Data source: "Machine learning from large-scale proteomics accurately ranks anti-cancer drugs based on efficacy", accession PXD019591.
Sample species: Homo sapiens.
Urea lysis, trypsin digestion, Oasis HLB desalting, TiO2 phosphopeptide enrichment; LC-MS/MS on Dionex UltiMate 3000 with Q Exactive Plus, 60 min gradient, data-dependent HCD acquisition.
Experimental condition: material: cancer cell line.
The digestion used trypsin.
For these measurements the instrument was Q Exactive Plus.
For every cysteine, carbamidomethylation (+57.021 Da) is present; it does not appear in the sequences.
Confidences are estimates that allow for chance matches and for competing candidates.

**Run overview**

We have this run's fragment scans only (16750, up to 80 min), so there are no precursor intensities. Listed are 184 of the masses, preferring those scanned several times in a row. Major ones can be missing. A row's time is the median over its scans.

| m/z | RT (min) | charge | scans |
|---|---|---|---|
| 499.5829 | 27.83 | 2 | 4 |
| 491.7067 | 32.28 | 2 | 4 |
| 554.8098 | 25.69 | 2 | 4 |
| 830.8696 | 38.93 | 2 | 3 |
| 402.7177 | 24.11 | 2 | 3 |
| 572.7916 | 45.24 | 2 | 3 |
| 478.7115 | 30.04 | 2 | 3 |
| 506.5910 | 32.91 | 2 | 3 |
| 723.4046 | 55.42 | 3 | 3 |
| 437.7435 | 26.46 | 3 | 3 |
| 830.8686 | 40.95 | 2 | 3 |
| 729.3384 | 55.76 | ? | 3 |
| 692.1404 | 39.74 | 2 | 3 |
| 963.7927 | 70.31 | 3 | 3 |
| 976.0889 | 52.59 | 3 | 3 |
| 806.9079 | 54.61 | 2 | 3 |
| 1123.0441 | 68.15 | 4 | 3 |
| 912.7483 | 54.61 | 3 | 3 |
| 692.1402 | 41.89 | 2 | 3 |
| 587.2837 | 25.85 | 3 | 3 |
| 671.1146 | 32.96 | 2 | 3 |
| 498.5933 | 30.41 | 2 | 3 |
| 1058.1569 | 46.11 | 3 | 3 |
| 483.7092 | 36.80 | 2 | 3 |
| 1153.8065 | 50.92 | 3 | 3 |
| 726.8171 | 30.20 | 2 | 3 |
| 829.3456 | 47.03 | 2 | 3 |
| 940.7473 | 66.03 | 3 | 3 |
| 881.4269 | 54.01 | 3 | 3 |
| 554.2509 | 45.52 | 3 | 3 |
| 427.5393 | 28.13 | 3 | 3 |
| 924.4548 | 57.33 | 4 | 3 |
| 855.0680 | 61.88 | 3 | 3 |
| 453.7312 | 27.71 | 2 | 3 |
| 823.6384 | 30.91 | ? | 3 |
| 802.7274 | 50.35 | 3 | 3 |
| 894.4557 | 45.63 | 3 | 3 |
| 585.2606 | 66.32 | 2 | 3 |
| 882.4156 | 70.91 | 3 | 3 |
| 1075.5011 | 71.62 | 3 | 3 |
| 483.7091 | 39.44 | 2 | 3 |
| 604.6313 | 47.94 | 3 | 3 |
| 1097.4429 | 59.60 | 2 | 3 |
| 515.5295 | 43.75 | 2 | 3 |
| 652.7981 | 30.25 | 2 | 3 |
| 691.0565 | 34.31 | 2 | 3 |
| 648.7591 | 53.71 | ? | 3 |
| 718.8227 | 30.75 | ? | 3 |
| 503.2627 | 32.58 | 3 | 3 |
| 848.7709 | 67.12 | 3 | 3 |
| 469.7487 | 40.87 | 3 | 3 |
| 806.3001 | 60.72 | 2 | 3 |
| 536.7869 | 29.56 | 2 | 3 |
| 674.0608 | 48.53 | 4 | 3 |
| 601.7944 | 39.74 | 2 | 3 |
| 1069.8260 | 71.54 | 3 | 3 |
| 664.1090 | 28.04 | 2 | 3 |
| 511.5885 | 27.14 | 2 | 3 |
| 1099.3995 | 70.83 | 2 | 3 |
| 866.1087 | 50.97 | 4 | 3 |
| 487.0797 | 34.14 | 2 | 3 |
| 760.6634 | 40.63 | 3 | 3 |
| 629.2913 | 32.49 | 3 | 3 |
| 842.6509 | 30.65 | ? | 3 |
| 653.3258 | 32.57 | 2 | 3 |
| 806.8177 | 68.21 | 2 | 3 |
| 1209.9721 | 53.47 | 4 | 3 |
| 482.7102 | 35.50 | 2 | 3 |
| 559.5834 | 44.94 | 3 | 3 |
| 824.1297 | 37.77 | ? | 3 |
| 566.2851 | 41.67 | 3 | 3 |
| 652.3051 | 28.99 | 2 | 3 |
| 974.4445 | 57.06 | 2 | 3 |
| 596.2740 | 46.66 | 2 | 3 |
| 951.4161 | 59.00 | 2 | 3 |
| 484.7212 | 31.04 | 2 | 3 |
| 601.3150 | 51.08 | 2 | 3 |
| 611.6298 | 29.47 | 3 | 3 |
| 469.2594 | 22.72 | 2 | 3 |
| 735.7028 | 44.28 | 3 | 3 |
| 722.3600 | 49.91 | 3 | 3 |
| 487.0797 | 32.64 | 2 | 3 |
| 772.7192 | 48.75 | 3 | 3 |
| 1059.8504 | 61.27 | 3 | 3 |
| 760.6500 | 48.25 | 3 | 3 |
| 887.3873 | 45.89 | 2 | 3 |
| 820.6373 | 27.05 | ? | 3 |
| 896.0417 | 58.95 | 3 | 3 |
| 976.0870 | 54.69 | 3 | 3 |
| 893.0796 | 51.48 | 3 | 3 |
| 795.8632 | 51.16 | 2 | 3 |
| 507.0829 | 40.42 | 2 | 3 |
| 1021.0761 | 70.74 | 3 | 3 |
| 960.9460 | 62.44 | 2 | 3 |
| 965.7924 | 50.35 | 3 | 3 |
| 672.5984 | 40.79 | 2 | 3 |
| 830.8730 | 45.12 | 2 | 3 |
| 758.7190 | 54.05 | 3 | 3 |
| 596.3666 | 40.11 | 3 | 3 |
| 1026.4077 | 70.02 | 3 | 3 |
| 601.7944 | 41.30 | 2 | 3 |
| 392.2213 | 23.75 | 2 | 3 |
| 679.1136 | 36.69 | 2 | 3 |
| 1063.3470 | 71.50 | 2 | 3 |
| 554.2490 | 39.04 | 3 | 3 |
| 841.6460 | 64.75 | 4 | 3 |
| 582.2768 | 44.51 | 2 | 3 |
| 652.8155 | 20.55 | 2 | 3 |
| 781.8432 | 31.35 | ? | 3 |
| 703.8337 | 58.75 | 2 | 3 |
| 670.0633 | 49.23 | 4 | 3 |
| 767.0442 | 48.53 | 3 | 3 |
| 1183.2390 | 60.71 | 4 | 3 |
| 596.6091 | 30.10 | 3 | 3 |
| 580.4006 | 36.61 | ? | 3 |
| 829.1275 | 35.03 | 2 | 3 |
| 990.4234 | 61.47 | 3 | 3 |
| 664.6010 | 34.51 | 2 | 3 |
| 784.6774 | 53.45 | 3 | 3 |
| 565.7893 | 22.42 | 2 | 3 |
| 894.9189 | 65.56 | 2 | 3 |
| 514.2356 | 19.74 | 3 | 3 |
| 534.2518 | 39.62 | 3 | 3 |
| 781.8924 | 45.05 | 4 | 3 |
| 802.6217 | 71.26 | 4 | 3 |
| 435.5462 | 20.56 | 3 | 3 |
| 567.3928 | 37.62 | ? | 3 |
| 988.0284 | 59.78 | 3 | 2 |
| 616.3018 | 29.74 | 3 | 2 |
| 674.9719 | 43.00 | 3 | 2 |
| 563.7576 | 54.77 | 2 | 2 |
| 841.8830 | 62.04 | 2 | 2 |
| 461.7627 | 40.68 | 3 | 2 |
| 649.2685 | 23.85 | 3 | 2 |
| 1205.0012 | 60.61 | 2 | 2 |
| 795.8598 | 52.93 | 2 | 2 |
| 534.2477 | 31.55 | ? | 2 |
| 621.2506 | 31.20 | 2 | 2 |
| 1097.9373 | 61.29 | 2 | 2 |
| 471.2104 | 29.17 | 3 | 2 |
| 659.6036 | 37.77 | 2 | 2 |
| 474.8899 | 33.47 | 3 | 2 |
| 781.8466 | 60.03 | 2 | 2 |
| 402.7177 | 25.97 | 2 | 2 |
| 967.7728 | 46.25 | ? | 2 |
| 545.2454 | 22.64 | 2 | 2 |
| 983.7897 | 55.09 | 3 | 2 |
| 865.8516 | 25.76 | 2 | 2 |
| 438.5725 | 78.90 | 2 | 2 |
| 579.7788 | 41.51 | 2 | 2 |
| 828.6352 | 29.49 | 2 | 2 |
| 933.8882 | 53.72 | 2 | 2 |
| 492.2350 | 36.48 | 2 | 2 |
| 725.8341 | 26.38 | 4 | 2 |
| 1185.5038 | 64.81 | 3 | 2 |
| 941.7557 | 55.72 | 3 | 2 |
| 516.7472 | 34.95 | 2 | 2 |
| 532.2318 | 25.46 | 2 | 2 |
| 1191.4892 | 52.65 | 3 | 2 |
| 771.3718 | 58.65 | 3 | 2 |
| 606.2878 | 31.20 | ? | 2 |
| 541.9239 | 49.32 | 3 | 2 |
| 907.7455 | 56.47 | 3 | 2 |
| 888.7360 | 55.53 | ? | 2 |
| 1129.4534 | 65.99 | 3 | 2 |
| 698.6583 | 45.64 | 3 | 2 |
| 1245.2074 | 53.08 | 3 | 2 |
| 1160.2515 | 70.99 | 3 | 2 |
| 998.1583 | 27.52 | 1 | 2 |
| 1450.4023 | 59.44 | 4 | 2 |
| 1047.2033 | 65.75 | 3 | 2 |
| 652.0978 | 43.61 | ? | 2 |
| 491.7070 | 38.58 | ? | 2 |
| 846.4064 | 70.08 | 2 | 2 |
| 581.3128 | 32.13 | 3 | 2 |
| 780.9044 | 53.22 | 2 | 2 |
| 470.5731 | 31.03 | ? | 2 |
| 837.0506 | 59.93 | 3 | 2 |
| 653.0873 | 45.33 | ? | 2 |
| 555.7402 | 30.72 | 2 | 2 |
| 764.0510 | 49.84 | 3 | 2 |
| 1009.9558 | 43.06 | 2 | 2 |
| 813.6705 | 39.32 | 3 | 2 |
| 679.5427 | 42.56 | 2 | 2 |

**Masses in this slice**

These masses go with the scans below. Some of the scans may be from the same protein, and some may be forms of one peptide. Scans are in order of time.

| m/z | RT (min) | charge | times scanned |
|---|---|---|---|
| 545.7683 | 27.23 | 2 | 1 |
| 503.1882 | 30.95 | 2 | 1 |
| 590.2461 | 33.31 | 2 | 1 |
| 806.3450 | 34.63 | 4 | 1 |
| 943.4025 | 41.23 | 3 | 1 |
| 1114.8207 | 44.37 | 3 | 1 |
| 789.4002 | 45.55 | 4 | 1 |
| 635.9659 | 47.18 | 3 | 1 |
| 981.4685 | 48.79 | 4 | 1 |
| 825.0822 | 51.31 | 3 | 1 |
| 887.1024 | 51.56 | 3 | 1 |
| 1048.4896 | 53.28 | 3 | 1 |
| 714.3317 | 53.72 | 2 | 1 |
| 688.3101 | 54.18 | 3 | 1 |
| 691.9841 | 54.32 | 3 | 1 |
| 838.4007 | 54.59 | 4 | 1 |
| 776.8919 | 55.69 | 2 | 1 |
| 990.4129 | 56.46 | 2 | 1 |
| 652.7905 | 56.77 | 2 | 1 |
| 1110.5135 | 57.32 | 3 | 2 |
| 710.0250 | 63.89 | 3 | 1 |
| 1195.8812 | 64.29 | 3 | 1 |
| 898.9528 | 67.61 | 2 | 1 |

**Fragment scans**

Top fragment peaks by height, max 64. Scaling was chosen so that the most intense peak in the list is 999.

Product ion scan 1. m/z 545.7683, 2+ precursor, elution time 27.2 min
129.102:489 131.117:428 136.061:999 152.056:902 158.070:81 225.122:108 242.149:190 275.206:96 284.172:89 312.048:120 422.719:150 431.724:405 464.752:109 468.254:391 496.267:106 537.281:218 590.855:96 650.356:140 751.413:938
Rank 1: LQTLS[Phospho]PSHK (prob. 98%)
Source protein: Zinc finger C2HC domain-containing protein 1A (ZC2HC1A, Q96GY0)
Marked peaks:
y1-H2O 129.10
b2-NH3 225.12
b2 242.15
y2 284.17
y4 468.25
y5-H3PO4 537.28
y6-H3PO4 650.36
y7-H3PO4 751.41

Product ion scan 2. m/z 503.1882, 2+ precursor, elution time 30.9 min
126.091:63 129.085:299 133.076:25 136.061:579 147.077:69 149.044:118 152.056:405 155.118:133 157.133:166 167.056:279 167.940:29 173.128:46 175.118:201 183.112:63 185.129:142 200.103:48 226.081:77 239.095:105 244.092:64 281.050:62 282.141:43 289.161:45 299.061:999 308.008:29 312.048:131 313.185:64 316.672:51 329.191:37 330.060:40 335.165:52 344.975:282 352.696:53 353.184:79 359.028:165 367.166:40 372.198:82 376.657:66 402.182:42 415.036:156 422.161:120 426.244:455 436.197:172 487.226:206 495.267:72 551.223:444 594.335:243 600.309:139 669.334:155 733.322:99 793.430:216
Rank 1: SSS[Phospho]LDM[Oxidation]NR (prob. 70%); or SS[Phospho]SLDM[Oxidation]NR (prob. 10%); or S[Phospho]SSLDM[Oxidation]NR (prob. 5%)
The fragments leave the site open.
Source protein: RalBP1-associated Eps domain-containing protein 1 (REPS1, Q96D71)
Marked peaks, assuming the first:
a2 147.08
y1 175.12
b3-H3PO4 244.09
y2 289.16
y6-H3PO4^2 367.17
y3-CH4SO 372.20
y3 436.20
y4-CH4SO 487.23
y4 551.22
y5-CH4SO 600.31
y6-H3PO4 733.32

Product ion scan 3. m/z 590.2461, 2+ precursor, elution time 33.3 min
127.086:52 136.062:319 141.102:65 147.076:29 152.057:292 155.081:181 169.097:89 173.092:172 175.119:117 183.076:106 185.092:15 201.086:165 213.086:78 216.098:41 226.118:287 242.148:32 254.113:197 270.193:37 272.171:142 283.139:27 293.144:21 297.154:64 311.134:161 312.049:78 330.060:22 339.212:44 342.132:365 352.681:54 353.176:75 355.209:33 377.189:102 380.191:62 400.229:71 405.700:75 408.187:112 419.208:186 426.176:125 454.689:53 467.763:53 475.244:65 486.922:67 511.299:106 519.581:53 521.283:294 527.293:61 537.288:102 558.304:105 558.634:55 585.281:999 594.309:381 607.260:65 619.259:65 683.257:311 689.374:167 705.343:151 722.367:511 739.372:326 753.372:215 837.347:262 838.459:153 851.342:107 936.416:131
Rank 1: EAAGPAPS[Phospho]PM[Oxidation]R (prob. 99%)
Source protein: Cell division cycle protein 20 homolog (CDC20, Q12834)
Marked peaks:
int(GP-CO) 127.09
int(PA-CO) 141.10
int(GP) 155.08
int(PA) 169.10
a2 173.09
y1 175.12
b2-H2O 183.08
b2 201.09
int(AGP) 226.12
b3-H2O 254.11
y5-H3PO4^2 293.14
int(AAGP) 297.15
b4-H2O 311.13
y5^2 342.13
y3-CH4SO 355.21
y7-H3PO4^2 377.19
y8-H3PO4^2 405.70
b5-H2O 408.19
y3 419.21
y7^2 426.18
y8^2 454.69
y5-H3PO4 585.28
y5-CH4SO 619.26
y5 683.26
y7-H3PO4 753.37
y7 851.34

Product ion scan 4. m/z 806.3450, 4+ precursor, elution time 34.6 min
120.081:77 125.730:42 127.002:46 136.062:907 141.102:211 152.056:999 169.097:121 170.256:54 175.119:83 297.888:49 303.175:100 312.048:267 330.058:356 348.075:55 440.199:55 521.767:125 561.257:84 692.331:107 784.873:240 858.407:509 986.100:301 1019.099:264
Rank 1: APSEEELHGDQTDFGQGSQS[Phospho]PQKQEEQR (prob. 65%); or APSEEELHGDQTDFGQGS[Phospho]QSPQKQEEQR (prob. 25%)
The fragments leave the site open.
Source protein: Protein phosphatase Slingshot homolog 3 (SSH3, Q8TE77)
Marked peaks, assuming the first:
imm(F) 120.08
a2 141.10
b2 169.10
y1 175.12
y2 303.18
y8^2 521.77
y4 561.26
y12-H3PO4^2 692.33
y14-H3PO4^2 784.87
y15-H3PO4^2 858.41

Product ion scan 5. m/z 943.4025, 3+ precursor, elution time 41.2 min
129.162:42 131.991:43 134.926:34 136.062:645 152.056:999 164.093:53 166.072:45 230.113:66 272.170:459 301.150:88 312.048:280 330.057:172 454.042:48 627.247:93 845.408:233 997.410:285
Rank 1: TQAFQEQEQGQGQGQGEPCISST[Phospho]PR (prob. 45%); or TQAFQEQEQGQGQGQGEPCIS[Phospho]STPR (prob. 10%); or TQAFQEQEQGQGQGQGEPCISS[Phospho]TPR (prob. 5%); or something else (prob. 40%)
The fragments leave the site open.
Source protein: Protein phosphatase Slingshot homolog 3 (SSH3, Q8TE77), if the peptide is right
Marked peaks, assuming the first:
b2 230.11
y2 272.17
b3 301.15
y5 627.25
y8 997.41

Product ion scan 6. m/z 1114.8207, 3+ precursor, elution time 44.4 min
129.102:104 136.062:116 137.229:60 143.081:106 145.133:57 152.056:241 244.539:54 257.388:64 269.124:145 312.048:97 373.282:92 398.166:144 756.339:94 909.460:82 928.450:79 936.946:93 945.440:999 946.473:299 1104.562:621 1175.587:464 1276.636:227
Rank 1: AAGS[Phospho]PSSSDQDEKLPGQDESTAGTSEQNDILK (prob. 65%); or AAGSPSSS[Phospho]DQDEKLPGQDESTAGTSEQNDILK (prob. 10%); or AAGSPSS[Phospho]SDQDEKLPGQDESTAGTSEQNDILK (prob. 10%); or AAGSPS[Phospho]SSDQDEKLPGQDESTAGTSEQNDILK (prob. 5%)
The fragments leave the site open.
Source protein: Protein PRRC2C (PRRC2C, Q9Y520)
Marked peaks, assuming the first:
y1-H2O 129.10
b2 143.08
b4-H3PO4 269.12
y3 373.28
int(PGQD) 398.17
y18^2 945.44
y8 946.47
y10 1104.56
y11 1175.59
y12 1276.64

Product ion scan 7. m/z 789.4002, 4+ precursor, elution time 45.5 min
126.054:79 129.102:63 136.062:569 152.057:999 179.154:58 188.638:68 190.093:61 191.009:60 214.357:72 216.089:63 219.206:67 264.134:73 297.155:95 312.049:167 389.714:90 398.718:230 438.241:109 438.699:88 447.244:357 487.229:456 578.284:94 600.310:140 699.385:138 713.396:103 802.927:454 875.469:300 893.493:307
Rank 1: VSHYIINSSGPRPPVPPS[Phospho]PAQPPPGVSPSR (prob. 85%); or something else (prob. 15%)
Source protein: Isoform Crk-I of Adapter molecule crk (CRK, P46108-2) (or a close relative)
Marked peaks:
int(PAQ) 297.16
y8-H2O^2 389.71
y8^2 398.72
y9-H2O^2 438.24
y9^2 447.24
b4 487.23
b11^2 578.28
b5 600.31
y7 699.39
b6 713.40
b15^2 802.93
y9-H2O 875.47
y9 893.49

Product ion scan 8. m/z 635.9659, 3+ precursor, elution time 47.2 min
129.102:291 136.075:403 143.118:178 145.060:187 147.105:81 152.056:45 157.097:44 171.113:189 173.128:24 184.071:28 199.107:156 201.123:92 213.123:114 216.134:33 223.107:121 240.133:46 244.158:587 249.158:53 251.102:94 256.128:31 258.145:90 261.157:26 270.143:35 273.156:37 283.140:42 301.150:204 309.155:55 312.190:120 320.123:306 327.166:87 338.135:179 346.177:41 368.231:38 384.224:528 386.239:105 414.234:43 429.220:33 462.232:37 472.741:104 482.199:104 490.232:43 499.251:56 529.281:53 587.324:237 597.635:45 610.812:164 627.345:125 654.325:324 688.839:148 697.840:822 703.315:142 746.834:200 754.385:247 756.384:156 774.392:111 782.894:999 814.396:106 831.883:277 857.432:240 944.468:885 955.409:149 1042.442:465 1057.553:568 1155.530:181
Rank 1: SGVGLSSYLSTEKDAS[Phospho]PK (prob. 99%)
Source protein: Specifically androgen-regulated gene protein (SARG, Q9BW04)
Marked peaks:
y1-H2O 129.10
imm(Y) 136.08
int(GL-CO) 143.12
b2 145.06
y3-H3PO4^2 157.10
int(GL) 171.11
int(LS-CO) 173.13
int(LS) 201.12
a3 216.13
int(SY-CO) 223.11
int(EK-H2O) 240.13
int(SY) 251.10
int(EK) 258.15
a4 273.16
b4-H2O 283.14
b4 301.15
int(SSY-H2O) 320.12
int(SSY) 338.14
y4-H3PO4 384.22
a5 386.24
b5 414.23
y8-H3PO4^2 429.22
y9-H3PO4^2 472.74
y4 482.20
y5-H3PO4 499.25
y10-H3PO4^2 529.28
y11-H3PO4^2 610.81
y6-H3PO4 627.35
y12-H3PO4^2 654.33
y13-H3PO4^2 697.84
y12^2 703.32
y13^2 746.83
y14-H3PO4^2 754.39
y7-H3PO4 756.38
y15-H3PO4^2 782.89
y8-H3PO4 857.43
y9-H3PO4 944.47
y8 955.41
y9 1042.44
y10-H3PO4 1057.55
y10 1155.53

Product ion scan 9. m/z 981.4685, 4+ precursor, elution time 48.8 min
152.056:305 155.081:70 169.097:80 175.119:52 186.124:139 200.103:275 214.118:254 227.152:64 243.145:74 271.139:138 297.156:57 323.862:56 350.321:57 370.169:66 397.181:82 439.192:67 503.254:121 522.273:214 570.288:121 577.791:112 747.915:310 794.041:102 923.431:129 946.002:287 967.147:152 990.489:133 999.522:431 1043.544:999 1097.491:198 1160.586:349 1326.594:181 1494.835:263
Rank 1: GAAAADLLSSS[Phospho]PESQHGGTQSPGGGQPLLQPTKVDAAEGR (prob. 20%); or GAAAADLLSSSPESQHGGTQS[Phospho]PGGGQPLLQPTKVDAAEGR (prob. 20%); or GAAAADLLSS[Phospho]SPESQHGGTQSPGGGQPLLQPTKVDAAEGR (prob. 5%); or GAAAADLLSSSPES[Phospho]QHGGTQSPGGGQPLLQPTKVDAAEGR (prob. 5%); or something else (prob. 50%)
The fragments leave the site open.
Source protein: Tyrosine-protein phosphatase non-receptor type 23 (PTPN23, Q9H3S7), if the peptide is right
Marked peaks, assuming the first:
int(PG) 155.08
y1 175.12
b3 200.10
int(AAA) 214.12
a4 243.15
b4 271.14
int(QSPG) 370.17
int(PGGGQ) 397.18
b6-H2O 439.19
y5 503.25
y10^2 522.27
b7 570.29
y11-NH3^2 577.79
y14^2 747.92
y19^2 946.00
y29^3 967.15
y10 1043.54
y14 1494.84

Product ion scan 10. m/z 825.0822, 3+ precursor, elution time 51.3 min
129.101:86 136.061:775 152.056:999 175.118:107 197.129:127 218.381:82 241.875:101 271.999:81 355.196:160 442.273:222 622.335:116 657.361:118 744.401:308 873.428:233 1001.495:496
Rank 1: SALT[Phospho]PPKPESGLTLQESNTPGLR (prob. 55%); or S[Phospho]ALTPPKPESGLTLQESNTPGLR (prob. 25%); or SALTPPKPES[Phospho]GLTLQESNTPGLR (prob. 5%); or something else (prob. 15%)
The fragments leave the site open.
Source protein: Specifically androgen-regulated gene protein (SARG, Q9BW04)
Marked peaks, assuming the first:
y1 175.12
b4-H3PO4 355.20
y4 442.27
y6 657.36
y7 744.40
y8 873.43
y9 1001.50

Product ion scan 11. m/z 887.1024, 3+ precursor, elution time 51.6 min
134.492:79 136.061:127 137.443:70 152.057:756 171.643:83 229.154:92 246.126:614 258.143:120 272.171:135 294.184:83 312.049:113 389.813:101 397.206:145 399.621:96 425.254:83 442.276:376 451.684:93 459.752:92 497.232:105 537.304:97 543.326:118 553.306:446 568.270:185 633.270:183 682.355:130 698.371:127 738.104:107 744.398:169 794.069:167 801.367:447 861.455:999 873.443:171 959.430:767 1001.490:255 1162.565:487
Rank 1: AN[Deamidated]SALTPPKPESGLT[Phospho]LQESNTPGLR (prob. 60%); or something else (prob. 40%)
Source protein: Specifically androgen-regulated gene protein (SARG, Q9BW04), if the peptide is right
Marked peaks:
y5^2 272.17
y4-NH3 425.25
y4 442.28
y5 543.33
y7 744.40
y8 873.44
y9 1001.49

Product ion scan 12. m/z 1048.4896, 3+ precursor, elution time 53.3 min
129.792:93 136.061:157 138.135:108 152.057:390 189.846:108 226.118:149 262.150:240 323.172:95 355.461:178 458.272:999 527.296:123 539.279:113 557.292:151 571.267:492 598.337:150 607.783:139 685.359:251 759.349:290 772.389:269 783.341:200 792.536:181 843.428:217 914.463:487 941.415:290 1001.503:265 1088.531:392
Rank 1: TSPVTASDPAGPSYAAATLQASSAASSAS[Phospho]PVSR (prob. 90%)
Source protein: DNA repair protein XRCC1 (XRCC1, P18887)
Marked peaks:
int(PAG) 226.12
y2 262.15
int(PAGP) 323.17
y4 458.27
y5-H3PO4 527.30
b6-H2O 539.28
b6 557.29
int(PVTASD) 571.27
y7-H3PO4 685.36
b8 759.35
y8-H3PO4 772.39
y7 783.34
y9-H3PO4 843.43
y10-H3PO4 914.46
y9 941.42
y11-H3PO4 1001.50
y12-H3PO4 1088.53

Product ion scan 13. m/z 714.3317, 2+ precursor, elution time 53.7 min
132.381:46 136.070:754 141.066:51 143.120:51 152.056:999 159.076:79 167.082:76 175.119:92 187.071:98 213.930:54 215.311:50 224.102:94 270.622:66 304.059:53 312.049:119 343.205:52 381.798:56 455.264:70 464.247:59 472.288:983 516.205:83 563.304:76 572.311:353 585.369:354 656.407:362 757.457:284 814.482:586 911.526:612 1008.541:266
Rank 1: GEYS[Phospho]PGTALPSLR (prob. 99%)
Source protein: Transcription factor SOX-7 (SOX7, Q9BT81)
Marked peaks:
a2 159.08
y1 175.12
b2 187.07
y4-NH3 455.26
y4 472.29
b5-H3PO4 516.21
y11-H3PO4^2 572.31
y5 585.37
y6 656.41
y7 757.46
y8 814.48
y9 911.53

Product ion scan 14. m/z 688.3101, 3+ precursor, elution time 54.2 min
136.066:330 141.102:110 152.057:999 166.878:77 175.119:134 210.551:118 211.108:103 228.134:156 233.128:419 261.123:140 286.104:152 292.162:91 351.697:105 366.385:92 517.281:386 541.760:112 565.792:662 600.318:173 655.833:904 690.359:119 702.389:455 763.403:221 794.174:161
Rank 1: LNPYPT[Phospho]PS[Phospho]PPHPLYPGR (prob. 70%); or LNPY[Phospho]PTPS[Phospho]PPHPLYPGR (prob. 15%)
The fragments leave the site open.
Source protein: Tight junction-associated protein 1 (TJAP1, Q5JTD0)
Marked peaks, assuming the first:
y1 175.12
b2-NH3 211.11
b2 228.13
y6^2 351.70
y9^2 517.28
y11-H3PO4^2 600.32
y6 702.39

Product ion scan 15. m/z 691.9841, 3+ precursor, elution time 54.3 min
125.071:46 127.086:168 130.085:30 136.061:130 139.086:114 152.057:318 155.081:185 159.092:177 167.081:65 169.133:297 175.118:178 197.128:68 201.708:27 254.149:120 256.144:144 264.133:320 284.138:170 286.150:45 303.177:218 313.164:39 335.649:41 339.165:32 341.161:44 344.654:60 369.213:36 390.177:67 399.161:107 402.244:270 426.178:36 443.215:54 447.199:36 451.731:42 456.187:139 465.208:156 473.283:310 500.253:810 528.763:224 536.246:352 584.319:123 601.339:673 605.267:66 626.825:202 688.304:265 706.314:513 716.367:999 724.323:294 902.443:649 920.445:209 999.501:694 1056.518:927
Rank 1: S[Phospho]PPGSGASTPVGPWDQAVQR (prob. 75%); or SPPGS[Phospho]GASTPVGPWDQAVQR (prob. 10%); or SPPGSGAST[Phospho]PVGPWDQAVQR (prob. 10%)
The fragments leave the site open.
Source protein: Protein phosphatase Slingshot homolog 3 (SSH3, Q8TE77)
Marked peaks, assuming the first:
int(PG-CO) 127.09
int(PG) 155.08
imm(W) 159.09
b2-H3PO4 167.08
int(PV-CO) 169.13
y1 175.12
int(PV) 197.13
int(PVG) 254.15
int(PW-CO) 256.14
b3-H3PO4 264.13
int(PW) 284.14
y2-NH3 286.15
y2 303.18
int(PPGS) 339.17
int(GPW) 341.16
y3 402.24
y7-NH3^2 443.22
y7^2 451.73
int(GPWD) 456.19
b6-H3PO4 465.21
y4 473.28
y8^2 500.25
y9^2 528.76
b7-H3PO4 536.25
y5-NH3 584.32
y5 601.34
y11^2 626.83
y6 716.37
b9-H3PO4 724.32
y7 902.44
b11-H3PO4 920.45
y8 999.50
y9 1056.52

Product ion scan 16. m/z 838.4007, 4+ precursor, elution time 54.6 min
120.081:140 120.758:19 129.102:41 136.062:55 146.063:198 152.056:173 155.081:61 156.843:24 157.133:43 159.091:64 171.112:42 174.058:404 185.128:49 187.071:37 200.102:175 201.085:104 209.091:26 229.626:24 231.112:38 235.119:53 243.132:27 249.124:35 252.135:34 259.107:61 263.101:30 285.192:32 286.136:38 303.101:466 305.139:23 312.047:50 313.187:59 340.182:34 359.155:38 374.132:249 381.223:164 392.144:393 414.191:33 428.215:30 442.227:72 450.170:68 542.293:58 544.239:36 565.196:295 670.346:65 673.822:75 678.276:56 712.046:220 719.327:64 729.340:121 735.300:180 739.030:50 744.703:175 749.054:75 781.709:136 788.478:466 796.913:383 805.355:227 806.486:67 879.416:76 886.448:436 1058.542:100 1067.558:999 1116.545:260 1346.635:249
Rank 1: [Acetyl]-MEFDLGAALEPTSQKPGVGAGHGGDPKLS[Phospho]PHK (prob. 90%)
Source protein: Immortalization up-regulated protein (IMUP, Q9GZP8)
Marked peaks:
imm(F) 120.08
y1-H2O 129.10
a1 146.06
int(PG) 155.08
int(AL-CO) 157.13
int(LG) 171.11
b1 174.06
int(AL) 185.13
int(GAA) 200.10
int(PH) 235.12
int(LE) 243.13
int(FD) 263.10
int(DLG) 286.14
b2 303.10
int(LGAA) 313.19
int(EFD-H2O) 374.13
y3 381.22
int(EFD) 392.14
b3 450.17
int(PTSQK) 542.29
b4 565.20
y14-H3PO4^2 670.35
b5 678.28
y14^2 719.33
b6 735.30
y22^3 744.70
y7-H3PO4 788.48
y17-H3PO4^2 796.91
b16^2 879.42
y7 886.45
y22-H3PO4^2 1067.56
y22^2 1116.55

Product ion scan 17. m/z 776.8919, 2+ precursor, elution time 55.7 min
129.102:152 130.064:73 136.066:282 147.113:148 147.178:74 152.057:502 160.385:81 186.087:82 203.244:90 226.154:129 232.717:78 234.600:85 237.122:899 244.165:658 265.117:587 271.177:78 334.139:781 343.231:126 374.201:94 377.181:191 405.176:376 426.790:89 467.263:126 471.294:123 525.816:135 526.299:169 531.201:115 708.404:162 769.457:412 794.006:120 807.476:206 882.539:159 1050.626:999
Rank 1: TYS[Phospho]APAINAIQVPK (prob. 95%)
Source protein: a variant or close relative of Oxysterol-binding protein-related protein 3 (OSBPL3, Q9H4L5)
Marked peaks:
y1-H2O 129.10
y1 147.11
int(NA) 186.09
y2-H2O 226.15
a2 237.12
y2 244.17
b2 265.12
b3-H3PO4 334.14
y3 343.23
b4-H3PO4 405.18
int(PAINA) 467.26
y4 471.29
y10^2 525.82
y7 769.46
y8 882.54
y10 1050.63

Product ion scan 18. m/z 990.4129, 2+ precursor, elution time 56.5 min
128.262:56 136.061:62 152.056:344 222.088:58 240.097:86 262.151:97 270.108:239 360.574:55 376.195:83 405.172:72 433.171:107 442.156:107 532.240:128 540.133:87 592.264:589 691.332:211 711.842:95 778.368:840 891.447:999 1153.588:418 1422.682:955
Rank 1: DSSTS[Phospho]PGDYVLSVSENSR (prob. 50%); or DSS[Phospho]TSPGDYVLSVSENSR (prob. 20%); or DS[Phospho]STSPGDYVLSVSENSR (prob. 15%); or DSST[Phospho]SPGDYVLSVSENSR (prob. 5%)
The fragments leave the site open.
Source protein: Isoform Crk-I of Adapter molecule crk (CRK, P46108-2) (or a close relative)
Marked peaks, assuming the first:
y2 262.15
int(PGD) 270.11
y3 376.20
int(PGDY) 433.17
int(PGDYV) 532.24
b5-H2O 540.13
y5 592.26
y6 691.33
y13^2 711.84
y7 778.37
y8 891.45
y10 1153.59
y13 1422.68

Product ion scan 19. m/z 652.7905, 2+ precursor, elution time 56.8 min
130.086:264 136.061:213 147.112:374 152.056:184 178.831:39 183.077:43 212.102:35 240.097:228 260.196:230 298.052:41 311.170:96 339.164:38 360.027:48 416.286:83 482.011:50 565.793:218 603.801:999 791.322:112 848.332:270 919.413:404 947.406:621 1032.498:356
Rank 1: not identified

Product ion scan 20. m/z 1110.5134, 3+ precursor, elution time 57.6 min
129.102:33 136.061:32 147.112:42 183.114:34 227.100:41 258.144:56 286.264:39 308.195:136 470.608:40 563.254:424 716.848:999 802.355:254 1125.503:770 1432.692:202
Rank 1: VGGVS[Phospho]PEEHPAPEVSTPFPPLPPEPEGGGEEK (prob. 30%); or VGGVSPEEHPAPEVST[Phospho]PFPPLPPEPEGGGEEK (prob. 20%); or VGGVSPEEHPAPEVS[Phospho]TPFPPLPPEPEGGGEEK (prob. 5%); or something else (prob. 45%)
The fragments leave the site open.
Source protein: Protein phosphatase Slingshot homolog 3 (SSH3, Q8TE77), if the peptide is right
Marked peaks, assuming the first:
a2 129.10
y1 147.11
int(PE) 227.10
y2-H2O 258.14
int(PPL) 308.20
y11^2 563.25
y14^2 716.85
y8 802.36
y11 1125.50
y14 1432.69

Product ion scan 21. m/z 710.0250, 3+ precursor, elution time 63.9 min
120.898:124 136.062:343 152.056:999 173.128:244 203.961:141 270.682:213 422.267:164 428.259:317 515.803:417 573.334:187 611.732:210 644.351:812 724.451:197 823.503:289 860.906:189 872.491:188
Rank 1: KGLPLGSAVSS[Phospho]PVLFS[Phospho]PVGR (prob. 45%); or KGLPLGSAVS[Phospho]SPVLFS[Phospho]PVGR (prob. 10%); or something else (prob. 45%)
The fragments leave the site open.
Source protein: Nuclear pore complex protein Nup133 (NUP133, Q8WUM0), if the peptide is right
Marked peaks, assuming the first:
y4 428.26
y6-H3PO4 644.35
b9 823.50

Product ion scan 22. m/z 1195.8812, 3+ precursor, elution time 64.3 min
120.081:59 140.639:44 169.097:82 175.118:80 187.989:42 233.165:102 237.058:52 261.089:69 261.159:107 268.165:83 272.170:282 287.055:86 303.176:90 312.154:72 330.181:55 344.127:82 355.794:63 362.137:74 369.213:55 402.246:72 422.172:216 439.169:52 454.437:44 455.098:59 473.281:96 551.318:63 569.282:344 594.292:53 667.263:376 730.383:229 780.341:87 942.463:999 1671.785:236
Rank 1: GPSPLVTMT[Phospho]PAVPAVTPVDEESSDGEPDQEAVQR (prob. 20%); or GPSPLVTMTPAVPAVTPVDEESS[Phospho]DGEPDQEAVQR (prob. 10%); or GPSPLVTMTPAVPAVT[Phospho]PVDEESSDGEPDQEAVQR (prob. 10%); or GPSPLVTMTPAVPAVTPVDEES[Phospho]SDGEPDQEAVQR (prob. 5%); or something else (prob. 55%)
The fragments leave the site open.
Source protein: Isoform 4 of Serine/threonine-protein kinase SIK3 (SIK3, Q9Y2K2-8), if the peptide is right
Marked peaks, assuming the first:
y1 175.12
int(PAV) 268.17
y2 303.18
int(PVD) 312.15
int(PAVT) 369.21
y3 402.25
y4 473.28
b6 551.32
y6 730.38
y8 942.46

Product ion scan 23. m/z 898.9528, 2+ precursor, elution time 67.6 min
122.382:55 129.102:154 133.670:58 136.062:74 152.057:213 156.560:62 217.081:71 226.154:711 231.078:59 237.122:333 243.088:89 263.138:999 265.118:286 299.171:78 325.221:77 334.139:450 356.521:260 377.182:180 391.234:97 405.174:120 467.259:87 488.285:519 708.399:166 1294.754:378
Compared with scan 17, the neutral mass is about 244.12 Da heavier. The peaks in common include that scan's b2. Shifted by that mass: that scan's y1 to 391.23 (y3 here), y2 to 488.29 (y4 here), y10 to 1294.75 (y12 here).
Rank 1: TYS[Phospho]APAINAIQVPKPF (prob. 85%); or something else (prob. 15%)
Source protein: a variant or close relative of Oxysterol-binding protein-related protein 3 (OSBPL3, Q9H4L5)
Marked peaks:
int(PK) 226.15
a2 237.12
y2 263.14
b2 265.12
int(AIN) 299.17
int(VPK) 325.22
b3-H3PO4 334.14
y3 391.23
b4-H3PO4 405.17
int(PAINA) 467.26
y4 488.29
y12 1294.75

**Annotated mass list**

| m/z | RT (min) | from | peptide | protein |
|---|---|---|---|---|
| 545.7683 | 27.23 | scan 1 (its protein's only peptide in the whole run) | LQTLS[Phospho]PSHK | ZC2HC1A (rests on one peptide) |
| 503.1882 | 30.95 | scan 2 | SSS[Phospho]LDM[Oxidation]NR (site uncertain) | REPS1 |
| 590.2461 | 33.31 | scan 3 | EAAGPAPS[Phospho]PM[Oxidation]R | CDC20 |
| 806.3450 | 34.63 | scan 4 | APSEEELHGDQTDFGQGSQS[Phospho]PQKQEEQR (site uncertain) | SSH3 |
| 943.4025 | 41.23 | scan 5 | TQAFQEQEQGQGQGQGEPCISST[Phospho]PR (only a guess) | SSH3, if the peptide is right |
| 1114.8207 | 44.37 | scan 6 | AAGS[Phospho]PSSSDQDEKLPGQDESTAGTSEQNDILK (site uncertain) | PRRC2C |
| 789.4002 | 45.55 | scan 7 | VSHYIINSSGPRPPVPPS[Phospho]PAQPPPGVSPSR | CRK (or a close relative) |
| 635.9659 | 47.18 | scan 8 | SGVGLSSYLSTEKDAS[Phospho]PK | SARG |
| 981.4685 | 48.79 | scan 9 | GAAAADLLSSS[Phospho]PESQHGGTQSPGGGQPLLQPTKVDAAEGR (only a guess) | PTPN23, if the peptide is right |
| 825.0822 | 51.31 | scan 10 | SALT[Phospho]PPKPESGLTLQESNTPGLR (site uncertain) | SARG |
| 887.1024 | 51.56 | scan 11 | AN[Deamidated]SALTPPKPESGLT[Phospho]LQESNTPGLR (uncertain) | SARG, if the peptide is right |
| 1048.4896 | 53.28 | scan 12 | TSPVTASDPAGPSYAAATLQASSAASSAS[Phospho]PVSR | XRCC1 |
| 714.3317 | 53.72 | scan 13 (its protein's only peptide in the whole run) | GEYS[Phospho]PGTALPSLR | SOX7 (rests on one peptide) |
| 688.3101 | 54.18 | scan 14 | LNPYPT[Phospho]PS[Phospho]PPHPLYPGR (site uncertain) | TJAP1 |
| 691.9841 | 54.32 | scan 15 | S[Phospho]PPGSGASTPVGPWDQAVQR (site uncertain) | SSH3 |
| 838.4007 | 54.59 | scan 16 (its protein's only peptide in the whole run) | [Acetyl]-MEFDLGAALEPTSQKPGVGAGHGGDPKLS[Phospho]PHK | IMUP (rests on one peptide) |
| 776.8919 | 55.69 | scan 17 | TYS[Phospho]APAINAIQVPK | a variant or close relative of OSBPL3 |
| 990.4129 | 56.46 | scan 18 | DSSTS[Phospho]PGDYVLSVSENSR (site uncertain) | CRK (or a close relative) |
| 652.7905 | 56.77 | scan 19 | unlabelled | - |
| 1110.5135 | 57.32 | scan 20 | VGGVS[Phospho]PEEHPAPEVSTPFPPLPPEPEGGGEEK (only a guess) | SSH3, if the peptide is right |
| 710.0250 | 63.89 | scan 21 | KGLPLGSAVSS[Phospho]PVLFS[Phospho]PVGR (only a guess) | NUP133, if the peptide is right |
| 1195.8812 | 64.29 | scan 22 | GPSPLVTMT[Phospho]PAVPAVTPVDEESSDGEPDQEAVQR (only a guess) | SIK3, if the peptide is right |
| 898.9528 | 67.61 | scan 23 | TYS[Phospho]APAINAIQVPKPF | a variant or close relative of OSBPL3 |

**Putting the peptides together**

- Scans 4 and 15: 2 peptides of Protein phosphatase Slingshot homolog 3 (SSH3, Q8TE77). These scans cover residues 9-28 and 68-95 of its 659 residues. Scans 5 and 20 may belong here too.
- Scans 7 and 18: 2 peptides of Isoform Crk-I of Adapter molecule crk (CRK, P46108-2). These scans cover residues 39-86 of its 204 residues. Each could also come from a close relative.
- Scans 8 and 10: 2 peptides of Specifically androgen-regulated gene protein (SARG, Q9BW04). These scans cover residues 453-475 and 487-504 of its 601 residues. Scan 11 may belong here too.
- Scans 17 and 23: 2 peptides of Oxysterol-binding protein-related protein 3 (OSBPL3, Q9H4L5) or of its close relatives.